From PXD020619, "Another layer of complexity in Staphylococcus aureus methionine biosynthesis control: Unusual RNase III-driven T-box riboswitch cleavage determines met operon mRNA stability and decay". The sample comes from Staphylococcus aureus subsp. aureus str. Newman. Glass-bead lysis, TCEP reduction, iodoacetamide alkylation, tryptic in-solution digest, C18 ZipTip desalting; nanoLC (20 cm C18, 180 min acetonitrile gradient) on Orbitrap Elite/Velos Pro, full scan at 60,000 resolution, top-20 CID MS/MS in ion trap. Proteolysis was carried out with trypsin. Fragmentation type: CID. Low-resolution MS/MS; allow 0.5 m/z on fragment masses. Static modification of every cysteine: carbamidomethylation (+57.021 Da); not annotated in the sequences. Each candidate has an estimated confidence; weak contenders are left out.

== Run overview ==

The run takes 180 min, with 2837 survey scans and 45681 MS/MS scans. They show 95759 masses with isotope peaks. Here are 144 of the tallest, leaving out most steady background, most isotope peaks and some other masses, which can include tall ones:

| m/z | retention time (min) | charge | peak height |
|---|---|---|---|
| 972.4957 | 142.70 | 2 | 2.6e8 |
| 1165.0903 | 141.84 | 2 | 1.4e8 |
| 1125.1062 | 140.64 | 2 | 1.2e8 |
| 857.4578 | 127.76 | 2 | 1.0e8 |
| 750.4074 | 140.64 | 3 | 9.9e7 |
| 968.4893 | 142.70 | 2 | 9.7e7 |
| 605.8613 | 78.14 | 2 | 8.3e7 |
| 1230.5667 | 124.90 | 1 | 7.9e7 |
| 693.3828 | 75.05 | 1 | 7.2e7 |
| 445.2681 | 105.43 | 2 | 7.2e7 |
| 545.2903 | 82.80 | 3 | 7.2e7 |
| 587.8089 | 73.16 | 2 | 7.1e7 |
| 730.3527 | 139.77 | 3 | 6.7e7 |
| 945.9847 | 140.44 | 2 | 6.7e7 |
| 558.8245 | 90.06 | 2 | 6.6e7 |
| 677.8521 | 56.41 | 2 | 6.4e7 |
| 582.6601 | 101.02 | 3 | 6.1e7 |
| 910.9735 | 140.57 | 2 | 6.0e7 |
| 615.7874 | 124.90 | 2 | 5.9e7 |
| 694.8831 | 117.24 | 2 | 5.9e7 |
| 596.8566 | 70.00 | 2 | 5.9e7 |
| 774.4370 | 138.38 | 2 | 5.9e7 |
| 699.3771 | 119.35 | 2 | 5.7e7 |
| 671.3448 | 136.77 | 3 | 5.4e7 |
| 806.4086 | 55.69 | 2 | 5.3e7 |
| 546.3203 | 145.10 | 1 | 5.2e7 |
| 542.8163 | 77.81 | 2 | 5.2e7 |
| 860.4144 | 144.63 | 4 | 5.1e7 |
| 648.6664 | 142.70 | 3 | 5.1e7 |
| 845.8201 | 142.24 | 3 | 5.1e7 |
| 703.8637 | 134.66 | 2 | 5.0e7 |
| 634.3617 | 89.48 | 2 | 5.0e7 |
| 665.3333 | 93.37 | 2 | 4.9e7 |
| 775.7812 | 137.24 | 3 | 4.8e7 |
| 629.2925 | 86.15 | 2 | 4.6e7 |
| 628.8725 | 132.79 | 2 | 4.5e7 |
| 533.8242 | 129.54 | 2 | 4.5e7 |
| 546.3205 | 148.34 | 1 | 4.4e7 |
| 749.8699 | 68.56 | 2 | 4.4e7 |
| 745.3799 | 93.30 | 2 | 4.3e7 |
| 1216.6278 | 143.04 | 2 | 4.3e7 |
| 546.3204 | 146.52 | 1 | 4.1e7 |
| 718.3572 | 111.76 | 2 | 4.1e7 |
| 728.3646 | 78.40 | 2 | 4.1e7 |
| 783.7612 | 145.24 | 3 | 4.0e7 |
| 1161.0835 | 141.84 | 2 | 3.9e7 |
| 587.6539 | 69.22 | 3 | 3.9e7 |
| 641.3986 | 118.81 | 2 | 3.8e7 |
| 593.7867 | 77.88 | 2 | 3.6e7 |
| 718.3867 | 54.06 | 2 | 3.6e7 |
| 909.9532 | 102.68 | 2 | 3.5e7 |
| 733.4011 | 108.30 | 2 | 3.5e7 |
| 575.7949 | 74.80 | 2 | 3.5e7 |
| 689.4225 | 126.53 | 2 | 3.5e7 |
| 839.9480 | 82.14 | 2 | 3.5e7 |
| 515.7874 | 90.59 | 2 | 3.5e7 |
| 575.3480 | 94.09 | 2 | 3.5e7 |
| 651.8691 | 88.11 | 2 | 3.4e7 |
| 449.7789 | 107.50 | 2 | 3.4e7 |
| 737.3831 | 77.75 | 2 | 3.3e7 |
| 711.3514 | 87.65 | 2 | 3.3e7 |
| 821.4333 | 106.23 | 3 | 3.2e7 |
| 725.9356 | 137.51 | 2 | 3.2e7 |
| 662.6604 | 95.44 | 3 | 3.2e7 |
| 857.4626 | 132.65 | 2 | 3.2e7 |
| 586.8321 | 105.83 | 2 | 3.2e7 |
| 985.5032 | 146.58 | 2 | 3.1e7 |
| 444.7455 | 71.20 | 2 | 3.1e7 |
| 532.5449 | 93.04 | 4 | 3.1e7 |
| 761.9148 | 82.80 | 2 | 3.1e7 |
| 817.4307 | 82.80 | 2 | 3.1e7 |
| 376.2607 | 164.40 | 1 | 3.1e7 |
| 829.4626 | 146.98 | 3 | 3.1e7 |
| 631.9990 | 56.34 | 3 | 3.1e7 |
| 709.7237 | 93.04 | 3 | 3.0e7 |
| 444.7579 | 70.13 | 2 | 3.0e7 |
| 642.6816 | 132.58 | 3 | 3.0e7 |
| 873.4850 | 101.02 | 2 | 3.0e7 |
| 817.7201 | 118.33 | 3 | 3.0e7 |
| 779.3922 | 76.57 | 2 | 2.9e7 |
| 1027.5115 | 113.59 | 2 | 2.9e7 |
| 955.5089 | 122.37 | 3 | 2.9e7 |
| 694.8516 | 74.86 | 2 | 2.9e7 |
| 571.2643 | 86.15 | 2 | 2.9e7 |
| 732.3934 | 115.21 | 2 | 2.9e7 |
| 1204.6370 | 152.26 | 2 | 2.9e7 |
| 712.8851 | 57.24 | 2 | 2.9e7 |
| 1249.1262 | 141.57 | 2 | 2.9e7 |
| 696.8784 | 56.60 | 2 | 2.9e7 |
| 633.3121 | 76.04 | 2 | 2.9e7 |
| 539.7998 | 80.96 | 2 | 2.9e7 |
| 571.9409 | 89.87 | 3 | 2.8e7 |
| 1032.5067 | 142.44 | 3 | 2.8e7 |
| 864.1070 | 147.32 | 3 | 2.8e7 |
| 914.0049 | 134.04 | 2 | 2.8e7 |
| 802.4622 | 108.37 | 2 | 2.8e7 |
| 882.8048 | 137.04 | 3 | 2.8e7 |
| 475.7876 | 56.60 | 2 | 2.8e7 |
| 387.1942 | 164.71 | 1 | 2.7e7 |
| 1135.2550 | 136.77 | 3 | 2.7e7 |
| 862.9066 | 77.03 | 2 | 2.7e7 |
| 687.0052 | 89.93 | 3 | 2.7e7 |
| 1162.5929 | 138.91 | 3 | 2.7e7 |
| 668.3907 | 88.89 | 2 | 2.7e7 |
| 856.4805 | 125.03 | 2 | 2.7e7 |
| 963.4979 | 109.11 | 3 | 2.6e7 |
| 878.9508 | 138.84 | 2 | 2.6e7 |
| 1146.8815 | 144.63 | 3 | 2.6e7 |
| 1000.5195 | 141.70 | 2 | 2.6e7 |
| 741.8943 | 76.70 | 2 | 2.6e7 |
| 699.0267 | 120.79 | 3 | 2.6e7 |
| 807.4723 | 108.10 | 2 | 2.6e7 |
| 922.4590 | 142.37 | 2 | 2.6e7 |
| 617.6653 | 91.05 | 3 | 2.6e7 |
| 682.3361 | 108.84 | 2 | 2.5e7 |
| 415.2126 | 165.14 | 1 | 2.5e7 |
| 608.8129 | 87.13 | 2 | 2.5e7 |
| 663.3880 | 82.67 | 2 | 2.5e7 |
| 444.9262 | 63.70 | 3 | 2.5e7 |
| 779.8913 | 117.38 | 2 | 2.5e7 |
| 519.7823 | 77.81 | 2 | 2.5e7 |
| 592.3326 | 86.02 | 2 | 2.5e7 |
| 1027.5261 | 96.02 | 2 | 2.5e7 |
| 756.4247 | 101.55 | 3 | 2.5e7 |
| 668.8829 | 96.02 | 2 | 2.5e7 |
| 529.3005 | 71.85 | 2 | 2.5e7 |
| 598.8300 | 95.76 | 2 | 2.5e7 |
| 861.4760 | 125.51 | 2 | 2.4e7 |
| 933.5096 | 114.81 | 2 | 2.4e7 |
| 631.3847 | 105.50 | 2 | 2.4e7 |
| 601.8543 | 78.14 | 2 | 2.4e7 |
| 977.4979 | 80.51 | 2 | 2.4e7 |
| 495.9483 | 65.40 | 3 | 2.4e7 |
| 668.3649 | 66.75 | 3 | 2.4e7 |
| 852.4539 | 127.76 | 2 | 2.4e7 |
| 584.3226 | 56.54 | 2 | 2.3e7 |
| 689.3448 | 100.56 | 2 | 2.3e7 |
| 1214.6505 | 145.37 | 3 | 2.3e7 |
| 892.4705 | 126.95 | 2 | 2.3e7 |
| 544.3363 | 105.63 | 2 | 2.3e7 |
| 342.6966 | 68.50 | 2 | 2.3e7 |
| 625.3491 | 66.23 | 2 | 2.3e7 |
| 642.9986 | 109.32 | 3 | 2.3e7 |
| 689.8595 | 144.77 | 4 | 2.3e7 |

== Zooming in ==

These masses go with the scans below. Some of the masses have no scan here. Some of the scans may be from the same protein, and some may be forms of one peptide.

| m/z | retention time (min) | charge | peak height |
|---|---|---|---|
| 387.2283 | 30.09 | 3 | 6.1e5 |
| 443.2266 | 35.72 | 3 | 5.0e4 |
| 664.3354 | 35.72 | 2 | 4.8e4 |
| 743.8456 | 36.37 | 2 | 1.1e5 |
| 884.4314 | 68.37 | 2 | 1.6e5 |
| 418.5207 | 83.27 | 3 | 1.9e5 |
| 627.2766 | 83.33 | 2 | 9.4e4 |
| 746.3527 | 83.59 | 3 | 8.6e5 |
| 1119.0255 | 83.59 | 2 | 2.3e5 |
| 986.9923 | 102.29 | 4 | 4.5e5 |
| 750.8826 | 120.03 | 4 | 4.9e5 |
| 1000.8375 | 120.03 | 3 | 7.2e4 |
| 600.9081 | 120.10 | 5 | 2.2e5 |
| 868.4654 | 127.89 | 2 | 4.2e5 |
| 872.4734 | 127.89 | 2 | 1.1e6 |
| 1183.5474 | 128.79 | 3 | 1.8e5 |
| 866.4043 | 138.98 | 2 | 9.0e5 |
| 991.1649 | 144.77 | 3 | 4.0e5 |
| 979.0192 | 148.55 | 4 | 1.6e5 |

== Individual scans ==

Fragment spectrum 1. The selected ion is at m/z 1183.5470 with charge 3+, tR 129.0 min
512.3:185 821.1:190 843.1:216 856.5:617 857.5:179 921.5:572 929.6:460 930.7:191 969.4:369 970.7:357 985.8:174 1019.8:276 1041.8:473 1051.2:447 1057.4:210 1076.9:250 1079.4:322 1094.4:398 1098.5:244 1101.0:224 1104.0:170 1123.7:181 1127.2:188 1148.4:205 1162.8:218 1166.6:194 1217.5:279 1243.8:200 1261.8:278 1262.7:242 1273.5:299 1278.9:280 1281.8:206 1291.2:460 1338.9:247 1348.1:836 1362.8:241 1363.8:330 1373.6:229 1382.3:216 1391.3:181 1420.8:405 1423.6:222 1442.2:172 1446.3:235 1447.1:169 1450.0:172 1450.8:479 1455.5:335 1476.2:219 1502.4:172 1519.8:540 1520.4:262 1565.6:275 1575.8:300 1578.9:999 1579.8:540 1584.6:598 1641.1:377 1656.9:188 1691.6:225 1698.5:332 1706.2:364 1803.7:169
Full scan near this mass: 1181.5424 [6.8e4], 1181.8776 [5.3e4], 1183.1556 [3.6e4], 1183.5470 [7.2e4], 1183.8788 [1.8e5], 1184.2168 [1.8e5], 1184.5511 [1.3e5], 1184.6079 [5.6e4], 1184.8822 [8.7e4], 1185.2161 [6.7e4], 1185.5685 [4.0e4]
ID: AFQSLYNGHYNQDFATIESTYELSQEELDK(+8) (probable)
Source protein: ATP synthase subunit delta (atpH, A6QIV0)
Fragment ions: 512.3 = y4, 856.5 = y7, 857.5 = y7 iso1, 929.6 = b16(2+), 969.4 = y8, 1094.4 = b19(2+), 1098.5 = y9, 1261.8 = y10, 1262.7 = y10 iso1, 1281.8 = b22-H2O(2+), 1362.8 = y11, 1423.6 = b12, 1578.9 = y13, 1579.8 = y13 iso1, 1656.9 = y28-H2O(2+), 1691.6 = y14

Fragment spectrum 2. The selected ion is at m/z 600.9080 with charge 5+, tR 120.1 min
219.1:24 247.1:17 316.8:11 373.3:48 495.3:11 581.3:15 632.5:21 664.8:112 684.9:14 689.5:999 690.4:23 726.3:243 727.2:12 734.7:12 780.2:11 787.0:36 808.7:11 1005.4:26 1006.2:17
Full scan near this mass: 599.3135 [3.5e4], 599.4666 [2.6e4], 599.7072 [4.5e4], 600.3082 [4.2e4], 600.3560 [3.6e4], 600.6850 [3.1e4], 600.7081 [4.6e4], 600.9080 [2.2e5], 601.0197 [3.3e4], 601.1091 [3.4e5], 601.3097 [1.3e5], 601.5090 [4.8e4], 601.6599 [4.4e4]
ID: VFVEDDR(+10)LTLVSLNK(+8)DYDDLHFYR(+10) (uncertain)
Source protein: Phage cI-like repressor (NWMN_1921, A0A0H3KDZ7), if the peptide is right
Fragment ions: 219.1 = a2, 373.3 = y5(2+), 495.3 = y3, 632.5 = y4, 1005.4 = b17-NH3(2+)

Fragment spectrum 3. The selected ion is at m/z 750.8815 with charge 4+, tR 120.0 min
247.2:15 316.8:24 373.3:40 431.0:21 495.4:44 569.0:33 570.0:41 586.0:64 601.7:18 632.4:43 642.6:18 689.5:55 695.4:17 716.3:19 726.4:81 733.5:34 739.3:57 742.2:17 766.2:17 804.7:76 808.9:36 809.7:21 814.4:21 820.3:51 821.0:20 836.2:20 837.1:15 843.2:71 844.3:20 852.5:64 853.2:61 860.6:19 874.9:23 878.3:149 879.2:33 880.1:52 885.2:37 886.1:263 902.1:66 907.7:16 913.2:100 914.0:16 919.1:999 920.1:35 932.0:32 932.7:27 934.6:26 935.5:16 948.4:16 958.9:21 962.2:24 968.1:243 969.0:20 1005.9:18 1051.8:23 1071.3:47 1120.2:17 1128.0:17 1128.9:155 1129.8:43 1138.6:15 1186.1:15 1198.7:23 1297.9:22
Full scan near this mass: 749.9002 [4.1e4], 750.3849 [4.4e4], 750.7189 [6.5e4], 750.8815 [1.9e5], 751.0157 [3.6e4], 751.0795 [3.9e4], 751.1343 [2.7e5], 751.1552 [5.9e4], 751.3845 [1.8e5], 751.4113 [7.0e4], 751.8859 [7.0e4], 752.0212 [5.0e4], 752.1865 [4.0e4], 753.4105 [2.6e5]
ID: VFVEDDR(+10)LTLVSLNK(+8)DYDDLHFYR(+10) (secure)
Source protein: Phage cI-like repressor (NWMN_1921, A0A0H3KDZ7)
Fragment ions: 316.8 = y4(2+), 373.3 = y5(2+), 495.4 = y3, 632.4 = y4, 808.9 = y12(2+), 852.5 = y13(2+), 886.1 = y21(3+), 902.1 = y14(2+), 913.2 = y22-H2O(3+) or y22-NH3(3+), 919.1 = y22(3+), 932.0 = b16(2+), 968.1 = y23(3+), 1071.3 = b18(2+), 1128.9 = b19(2+), 1198.7 = b10, 1297.9 = b11

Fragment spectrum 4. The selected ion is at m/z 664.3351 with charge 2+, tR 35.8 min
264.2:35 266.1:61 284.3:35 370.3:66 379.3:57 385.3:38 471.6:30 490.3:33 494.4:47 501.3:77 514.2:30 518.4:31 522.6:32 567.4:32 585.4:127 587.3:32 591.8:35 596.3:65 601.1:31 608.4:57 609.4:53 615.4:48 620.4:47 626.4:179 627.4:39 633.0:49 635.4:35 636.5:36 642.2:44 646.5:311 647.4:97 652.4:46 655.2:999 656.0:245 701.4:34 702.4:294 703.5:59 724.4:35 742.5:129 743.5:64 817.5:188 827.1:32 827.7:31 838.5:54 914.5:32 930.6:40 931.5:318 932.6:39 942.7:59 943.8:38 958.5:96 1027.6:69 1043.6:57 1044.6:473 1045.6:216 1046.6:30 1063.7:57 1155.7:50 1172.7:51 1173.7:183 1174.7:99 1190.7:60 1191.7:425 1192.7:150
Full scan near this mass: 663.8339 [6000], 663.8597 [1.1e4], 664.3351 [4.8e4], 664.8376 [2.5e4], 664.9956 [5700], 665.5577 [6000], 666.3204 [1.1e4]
ID: K(+8)FLNDSNMSQK(+8) (secure)
Source protein: Phage cI-like repressor (NWMN_1921, A0A0H3KDZ7)
Fragment ions: 284.3 = b2, 370.3 = y3, 379.3 = b3-H2O, 494.4 = b4-NH3, 501.3 = y4, 608.4 = b5-H2O, 615.4 = y5, 626.4 = b5, 627.4 = b5 iso1, 655.2 = precursor-H2O(2+), 702.4 = y6, 703.5 = y6 iso1, 817.5 = y7, 914.5 = y8-NH3, 930.6 = a8, 931.5 = y8, 932.6 = y8 iso1, 958.5 = b8, 1044.6 = y9, 1045.6 = b9, 1046.6 = b9 iso1, 1155.7 = b10-H2O, 1173.7 = b10, 1174.7 = b10 iso1, 1191.7 = y10, 1192.7 = y10 iso1

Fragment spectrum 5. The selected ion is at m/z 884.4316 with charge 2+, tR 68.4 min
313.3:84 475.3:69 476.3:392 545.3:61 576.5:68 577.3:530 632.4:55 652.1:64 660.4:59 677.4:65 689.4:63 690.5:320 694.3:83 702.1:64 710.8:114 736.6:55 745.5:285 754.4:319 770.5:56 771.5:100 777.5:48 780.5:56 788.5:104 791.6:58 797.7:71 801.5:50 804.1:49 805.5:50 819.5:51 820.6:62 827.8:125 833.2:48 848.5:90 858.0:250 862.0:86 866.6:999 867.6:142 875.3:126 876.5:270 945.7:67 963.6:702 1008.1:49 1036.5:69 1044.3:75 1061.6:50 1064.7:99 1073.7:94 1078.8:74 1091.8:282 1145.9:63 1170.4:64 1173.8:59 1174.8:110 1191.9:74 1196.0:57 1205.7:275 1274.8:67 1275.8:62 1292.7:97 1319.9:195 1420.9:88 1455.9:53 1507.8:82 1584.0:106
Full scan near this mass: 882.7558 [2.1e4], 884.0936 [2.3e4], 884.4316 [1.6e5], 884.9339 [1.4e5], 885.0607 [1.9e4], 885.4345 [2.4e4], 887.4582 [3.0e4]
ID: LFSTNNQSGELTYQR(+10) (secure)
Source protein: Regulatory protein YycH domain-containing protein (NWMN_0019, A0A0H3KD70)
Fragment ions: 313.3 = y2, 476.3 = y3, 545.3 = b5-H2O, 577.3 = y4, 660.4 = b6-NH3, 677.4 = b6, 690.5 = y5, 745.5 = y13-H2O(2+), 754.4 = y13(2+), 777.5 = a7, 788.5 = b7-NH3, 801.5 = y6-H2O, 805.5 = b7, 819.5 = y6, 827.8 = y14(2+), 876.5 = y7, 945.7 = y8-H2O, 963.6 = y8, 1061.6 = b10-NH3, 1073.7 = y9-H2O, 1078.8 = b10, 1091.8 = y9, 1173.8 = b11-H2O, 1174.8 = b11-NH3, 1191.9 = b11, 1205.7 = y10, 1274.8 = b12-H2O, 1292.7 = b12, 1319.9 = y11, 1420.9 = y12, 1455.9 = b13, 1507.8 = y13, 1584.0 = b14

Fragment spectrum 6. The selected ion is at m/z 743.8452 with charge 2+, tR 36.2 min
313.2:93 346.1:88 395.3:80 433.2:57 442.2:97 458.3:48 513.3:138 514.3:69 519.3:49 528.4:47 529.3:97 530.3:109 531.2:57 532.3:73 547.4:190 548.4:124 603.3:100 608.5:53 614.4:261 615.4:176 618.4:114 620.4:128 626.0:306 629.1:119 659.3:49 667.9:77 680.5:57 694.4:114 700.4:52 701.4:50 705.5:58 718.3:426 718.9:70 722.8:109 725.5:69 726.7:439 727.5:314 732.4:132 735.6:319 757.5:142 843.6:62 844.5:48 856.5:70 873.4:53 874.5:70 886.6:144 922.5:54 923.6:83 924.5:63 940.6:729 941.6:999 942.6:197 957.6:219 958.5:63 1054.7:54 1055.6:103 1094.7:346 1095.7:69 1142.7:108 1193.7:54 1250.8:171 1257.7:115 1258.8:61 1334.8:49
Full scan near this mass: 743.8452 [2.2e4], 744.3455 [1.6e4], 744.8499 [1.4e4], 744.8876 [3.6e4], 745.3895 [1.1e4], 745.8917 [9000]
ID: MVDSNPTQTAEQR(+10) (secure)
Source protein: ATP synthase subunit delta (atpH, A6QIV0)
Fragment ions: 313.2 = y2, 346.1 = b3, 433.2 = b4, 442.2 = y3, 513.3 = y4, 519.3 = a5, 529.3 = b5-H2O, 530.3 = b5-NH3, 547.4 = b5, 614.4 = y5, 629.1 = y11(2+), 725.5 = y6-NH3, 843.6 = y7, 856.5 = b8-NH3, 873.4 = b8, 922.5 = y8-H2O, 923.6 = y8-NH3, 940.6 = y8, 957.6 = b9-NH3, 958.5 = b9-NH3 iso1, 1054.7 = y9

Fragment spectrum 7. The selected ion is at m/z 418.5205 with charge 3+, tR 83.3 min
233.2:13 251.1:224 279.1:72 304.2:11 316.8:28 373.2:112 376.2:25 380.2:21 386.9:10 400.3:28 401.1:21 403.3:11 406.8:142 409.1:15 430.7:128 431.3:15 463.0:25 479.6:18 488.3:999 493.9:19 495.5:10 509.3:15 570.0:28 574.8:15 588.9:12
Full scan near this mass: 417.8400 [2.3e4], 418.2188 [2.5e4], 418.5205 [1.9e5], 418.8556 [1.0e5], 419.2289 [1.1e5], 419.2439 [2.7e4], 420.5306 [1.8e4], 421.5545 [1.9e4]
ID: DYDDLHFYR(+10) (secure)
Source protein: Phage cI-like repressor (NWMN_1921, A0A0H3KDZ7)
Fragment ions: 251.1 = a2, 279.1 = b2, 316.8 = y4(2+), 373.2 = y5(2+), 376.2 = b3-H2O, 380.2 = b6(2+), 430.7 = y6(2+), 488.3 = y7(2+), 570.0 = y8(2+)

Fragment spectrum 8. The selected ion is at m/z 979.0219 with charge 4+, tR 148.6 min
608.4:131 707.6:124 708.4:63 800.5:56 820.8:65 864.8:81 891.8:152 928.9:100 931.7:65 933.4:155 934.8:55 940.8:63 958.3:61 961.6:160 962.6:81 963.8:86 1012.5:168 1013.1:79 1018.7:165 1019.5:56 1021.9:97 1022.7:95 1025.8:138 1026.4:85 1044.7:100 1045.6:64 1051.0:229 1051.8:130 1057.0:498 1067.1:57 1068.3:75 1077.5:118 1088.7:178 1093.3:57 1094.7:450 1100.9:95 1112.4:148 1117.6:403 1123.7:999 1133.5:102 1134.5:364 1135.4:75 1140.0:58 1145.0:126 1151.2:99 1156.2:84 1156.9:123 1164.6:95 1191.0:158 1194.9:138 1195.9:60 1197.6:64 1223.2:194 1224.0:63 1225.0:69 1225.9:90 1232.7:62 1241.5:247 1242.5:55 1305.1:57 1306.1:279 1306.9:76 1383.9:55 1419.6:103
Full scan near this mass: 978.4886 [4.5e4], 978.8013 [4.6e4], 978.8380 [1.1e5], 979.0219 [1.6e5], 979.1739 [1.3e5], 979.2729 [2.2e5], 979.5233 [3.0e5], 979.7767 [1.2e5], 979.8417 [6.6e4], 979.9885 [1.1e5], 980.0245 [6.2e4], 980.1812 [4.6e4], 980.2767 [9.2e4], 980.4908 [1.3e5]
ID: ALFDVSLDTNNLETINEELTVINEAVK(+8)DK(+8)IEQLR(+10) (probable)
Source protein: ATP synthase subunit delta (atpH, A6QIV0)
Fragment ions: 891.8 = y15(2+), 1012.5 = y17(2+) or y26-H2O(3+), 1057.0 = y27(3+), 1068.3 = y18-H2O(2+), 1077.5 = y18(2+), 1094.7 = y28(3+), 1123.7 = y29(3+), 1134.5 = y19(2+), 1191.0 = y20(2+), 1194.9 = y31(3+), 1223.2 = b22(2+), 1225.9 = y10, 1241.5 = y21(2+), 1306.1 = y22(2+), 1419.6 = y24(2+)

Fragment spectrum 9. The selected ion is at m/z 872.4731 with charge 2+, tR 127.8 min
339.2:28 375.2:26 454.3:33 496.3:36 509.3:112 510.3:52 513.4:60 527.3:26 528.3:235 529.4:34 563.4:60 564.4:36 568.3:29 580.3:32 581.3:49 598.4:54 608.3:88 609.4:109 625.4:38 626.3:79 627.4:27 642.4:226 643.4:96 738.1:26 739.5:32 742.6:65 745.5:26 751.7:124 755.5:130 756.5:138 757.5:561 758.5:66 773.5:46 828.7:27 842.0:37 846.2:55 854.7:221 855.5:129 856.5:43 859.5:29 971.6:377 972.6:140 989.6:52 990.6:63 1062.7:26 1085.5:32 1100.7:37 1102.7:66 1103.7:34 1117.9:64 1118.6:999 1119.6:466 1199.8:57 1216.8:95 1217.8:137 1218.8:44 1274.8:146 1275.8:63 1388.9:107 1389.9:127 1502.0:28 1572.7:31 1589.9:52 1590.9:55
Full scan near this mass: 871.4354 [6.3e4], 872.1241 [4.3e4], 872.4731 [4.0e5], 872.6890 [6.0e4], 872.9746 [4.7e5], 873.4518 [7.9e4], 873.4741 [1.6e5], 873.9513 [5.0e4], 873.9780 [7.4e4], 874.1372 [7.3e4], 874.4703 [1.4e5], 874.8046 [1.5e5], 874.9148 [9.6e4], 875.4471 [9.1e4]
ID: ELINGVFTDINPYIK(+8) (secure)
Source protein: ATP synthase subunit delta (atpH, A6QIV0)
Fragment ions: 509.3 = b5-H2O, 527.3 = b5, 528.3 = y4, 529.4 = y4 iso1, 598.4 = a6, 608.3 = b6-H2O, 609.4 = b6-NH3 or y10(2+), 625.4 = y5-NH3, 626.3 = b6, 627.4 = b6 iso1, 642.4 = y5, 643.4 = y5 iso1, 745.5 = a7, 751.7 = y13(2+), 755.5 = y6 or b7-H2O, 756.5 = b7-NH3, 773.5 = b7, 971.6 = y8, 989.6 = b9, 1085.5 = b10-NH3, 1100.7 = y9-H2O, 1102.7 = b10, 1103.7 = b10 iso1, 1118.6 = y9, 1119.6 = y9 iso1, 1216.8 = b11, 1217.8 = y10, 1218.8 = y10 iso1, 1274.8 = y11, 1275.8 = y11 iso1, 1388.9 = y12, 1502.0 = y13, 1589.9 = b14, 1590.9 = b14 iso1

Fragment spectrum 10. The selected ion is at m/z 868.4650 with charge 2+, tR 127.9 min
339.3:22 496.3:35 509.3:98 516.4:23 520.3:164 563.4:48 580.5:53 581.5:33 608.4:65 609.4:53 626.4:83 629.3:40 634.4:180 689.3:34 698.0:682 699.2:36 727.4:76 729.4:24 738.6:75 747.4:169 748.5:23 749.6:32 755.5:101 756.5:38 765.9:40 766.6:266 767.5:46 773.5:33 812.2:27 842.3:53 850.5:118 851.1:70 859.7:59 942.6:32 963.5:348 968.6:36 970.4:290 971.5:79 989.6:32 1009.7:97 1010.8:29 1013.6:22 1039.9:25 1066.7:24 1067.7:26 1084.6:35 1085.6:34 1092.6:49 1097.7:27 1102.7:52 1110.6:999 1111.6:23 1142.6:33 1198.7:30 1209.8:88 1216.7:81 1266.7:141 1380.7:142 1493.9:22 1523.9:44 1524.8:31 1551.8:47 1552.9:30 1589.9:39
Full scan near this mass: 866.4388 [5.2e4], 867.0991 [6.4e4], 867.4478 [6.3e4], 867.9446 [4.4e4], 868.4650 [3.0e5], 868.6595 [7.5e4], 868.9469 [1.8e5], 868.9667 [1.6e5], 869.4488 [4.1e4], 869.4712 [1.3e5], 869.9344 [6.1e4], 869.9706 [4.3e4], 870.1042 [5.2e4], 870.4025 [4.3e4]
Compared with scan 9, this peptide measures about 8.02 Da lighter. Recurring here: that scan's b6, b7, b9, b10 and b11. Shifted by that mass: that scan's y4 to 520.3, y5 to 634.4, y8 to 963.5, y9 to 1110.6, y10 to 1209.8.
ID: ELINGVFTDINPYIK (secure)
Source protein: ATP synthase subunit delta (atpH, A6QIV0)
Fragment ions: 339.3 = b3-NH3, 509.3 = b5-H2O, 520.3 = y4, 608.4 = b6-H2O, 626.4 = b6, 634.4 = y5, 729.4 = y6-H2O, 747.4 = y6, 748.5 = y6 iso1, 755.5 = b7-H2O, 773.5 = b7, 963.5 = y8, 989.6 = b9, 1084.6 = b10-H2O, 1092.6 = y9-H2O, 1102.7 = b10, 1110.6 = y9, 1111.6 = y9 iso1, 1198.7 = b11-H2O, 1209.8 = y10, 1216.7 = b11, 1266.7 = y11, 1380.7 = y12, 1493.9 = y13

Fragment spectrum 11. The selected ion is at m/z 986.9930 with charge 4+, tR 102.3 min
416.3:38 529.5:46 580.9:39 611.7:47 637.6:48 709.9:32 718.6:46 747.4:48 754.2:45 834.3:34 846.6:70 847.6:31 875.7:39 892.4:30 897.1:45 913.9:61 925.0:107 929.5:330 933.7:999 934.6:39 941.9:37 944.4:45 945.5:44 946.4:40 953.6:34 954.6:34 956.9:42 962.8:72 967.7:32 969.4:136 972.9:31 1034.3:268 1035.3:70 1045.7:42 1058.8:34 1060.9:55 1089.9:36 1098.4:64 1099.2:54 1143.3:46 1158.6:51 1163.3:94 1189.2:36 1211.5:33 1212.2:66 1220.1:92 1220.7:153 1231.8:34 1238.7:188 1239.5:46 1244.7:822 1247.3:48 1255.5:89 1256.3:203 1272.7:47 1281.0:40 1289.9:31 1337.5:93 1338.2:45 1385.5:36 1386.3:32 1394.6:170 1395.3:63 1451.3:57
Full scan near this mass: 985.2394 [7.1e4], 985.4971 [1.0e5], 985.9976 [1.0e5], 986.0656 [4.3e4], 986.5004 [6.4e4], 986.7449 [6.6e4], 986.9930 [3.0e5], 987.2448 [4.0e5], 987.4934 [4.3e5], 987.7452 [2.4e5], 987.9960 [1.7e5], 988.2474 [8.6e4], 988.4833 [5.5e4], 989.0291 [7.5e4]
ID: LTPPR(+10)QENVLNYANEQLEEQNSK(+8)GDNVVDINSYK(+8) (secure)
Source protein: Phage cI-like repressor (NWMN_1921, A0A0H3KDZ7)
Fragment ions: 747.4 = y6, 846.6 = y7, 847.6 = y7 iso1, 929.5 = b8-NH3, 969.4 = y17-NH3(2+) or y17-H2O(2+), 1034.3 = y18(2+) or b27(3+), 1045.7 = b9, 1158.6 = b10, 1163.3 = y20(2+), 1189.2 = b20(2+), 1220.1 = y21(2+), 1238.7 = y32-H2O(3+) or y32-NH3(3+), 1244.7 = y32(3+) or a11, 1255.5 = y22(2+), 1272.7 = b11, 1337.5 = y23(2+), 1394.6 = y24(2+)

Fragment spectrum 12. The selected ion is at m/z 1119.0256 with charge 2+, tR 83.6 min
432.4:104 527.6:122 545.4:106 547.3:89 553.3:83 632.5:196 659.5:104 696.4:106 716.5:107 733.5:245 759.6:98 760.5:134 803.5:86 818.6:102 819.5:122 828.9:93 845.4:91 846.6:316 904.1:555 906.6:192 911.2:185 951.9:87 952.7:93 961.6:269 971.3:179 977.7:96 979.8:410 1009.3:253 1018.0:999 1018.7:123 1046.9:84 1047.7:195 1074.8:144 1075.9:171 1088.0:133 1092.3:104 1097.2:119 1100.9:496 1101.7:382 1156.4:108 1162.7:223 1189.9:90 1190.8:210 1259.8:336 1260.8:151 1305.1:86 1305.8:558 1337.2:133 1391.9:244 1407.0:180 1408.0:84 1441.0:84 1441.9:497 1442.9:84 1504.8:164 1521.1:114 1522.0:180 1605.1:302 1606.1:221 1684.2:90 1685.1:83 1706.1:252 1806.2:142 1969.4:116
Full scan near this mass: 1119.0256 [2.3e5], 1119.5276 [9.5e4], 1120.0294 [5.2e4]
ID: SDIDTTYK(+8)DDNDITSIYNK(+8) (secure)
Source protein: Phage cI-like repressor (NWMN_1921, A0A0H3KDZ7)
Fragment ions: 432.4 = y3, 527.6 = y4-H2O, 545.4 = y4, 632.5 = y5, 716.5 = y6-NH3, 733.5 = y6, 846.6 = y7, 904.1 = y15(2+), 961.6 = y8, 1018.0 = y17(2+), 1047.7 = b9, 1075.9 = y9 or y18(2+), 1162.7 = b10, 1190.8 = y10, 1259.8 = b11-NH3, 1260.8 = b11-NH3 iso1, 1305.8 = y11, 1391.9 = b12, 1441.9 = y12, 1442.9 = y12 iso1, 1504.8 = b13, 1605.1 = y13, 1606.1 = y13 iso1, 1706.1 = y14, 1806.2 = b16

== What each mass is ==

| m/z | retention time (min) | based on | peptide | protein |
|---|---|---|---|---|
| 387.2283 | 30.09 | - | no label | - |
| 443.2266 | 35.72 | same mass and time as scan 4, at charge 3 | K(+8)FLNDSNMSQK(+8) | Phage cI-like repressor (A0A0H3KDZ7) |
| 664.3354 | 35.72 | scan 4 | K(+8)FLNDSNMSQK(+8) | Phage cI-like repressor (A0A0H3KDZ7) |
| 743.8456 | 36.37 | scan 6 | MVDSNPTQTAEQR(+10) | atpH |
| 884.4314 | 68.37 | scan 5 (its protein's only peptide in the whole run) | LFSTNNQSGELTYQR(+10) | Regulatory protein YycH domain-containing protein (A0A0H3KD70) (rests on one peptide) |
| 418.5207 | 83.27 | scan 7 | DYDDLHFYR(+10) | Phage cI-like repressor (A0A0H3KDZ7) |
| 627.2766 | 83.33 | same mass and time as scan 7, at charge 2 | DYDDLHFYR(+10) | Phage cI-like repressor (A0A0H3KDZ7) |
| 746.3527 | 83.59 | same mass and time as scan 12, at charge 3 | SDIDTTYK(+8)DDNDITSIYNK(+8) | Phage cI-like repressor (A0A0H3KDZ7) |
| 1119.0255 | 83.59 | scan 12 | SDIDTTYK(+8)DDNDITSIYNK(+8) | Phage cI-like repressor (A0A0H3KDZ7) |
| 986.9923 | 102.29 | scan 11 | LTPPR(+10)QENVLNYANEQLEEQNSK(+8)GDNVVDINSYK(+8) | Phage cI-like repressor (A0A0H3KDZ7) |
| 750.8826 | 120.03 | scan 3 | VFVEDDR(+10)LTLVSLNK(+8)DYDDLHFYR(+10) | Phage cI-like repressor (A0A0H3KDZ7) |
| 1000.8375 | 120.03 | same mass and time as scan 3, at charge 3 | VFVEDDR(+10)LTLVSLNK(+8)DYDDLHFYR(+10) | Phage cI-like repressor (A0A0H3KDZ7) |
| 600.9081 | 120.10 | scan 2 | VFVEDDR(+10)LTLVSLNK(+8)DYDDLHFYR(+10) (uncertain) | Phage cI-like repressor (A0A0H3KDZ7), if the peptide is right |
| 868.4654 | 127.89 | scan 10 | ELINGVFTDINPYIK | atpH |
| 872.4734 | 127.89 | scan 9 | ELINGVFTDINPYIK(+8) | atpH |
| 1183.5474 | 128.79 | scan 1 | AFQSLYNGHYNQDFATIESTYELSQEELDK(+8) | atpH |
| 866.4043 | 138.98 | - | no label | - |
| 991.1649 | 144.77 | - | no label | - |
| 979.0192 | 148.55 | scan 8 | ALFDVSLDTNNLETINEELTVINEAVK(+8)DK(+8)IEQLR(+10) | atpH |

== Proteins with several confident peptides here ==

- Scans 1, 6, 8, 9 and 10: 4 peptides of ATP synthase subunit delta (atpH, A6QIV0). These scans cover residues 11-57, 59-73 and 94-123 of its 179 residues.
- Scans 3, 4, 7, 11 and 12: 5 peptides of Phage cI-like repressor (NWMN_1921, A0A0H3KDZ7). These scans cover residues 15-25, 65-117 and 202-225 of its 237 residues. Scan 2 may belong here too.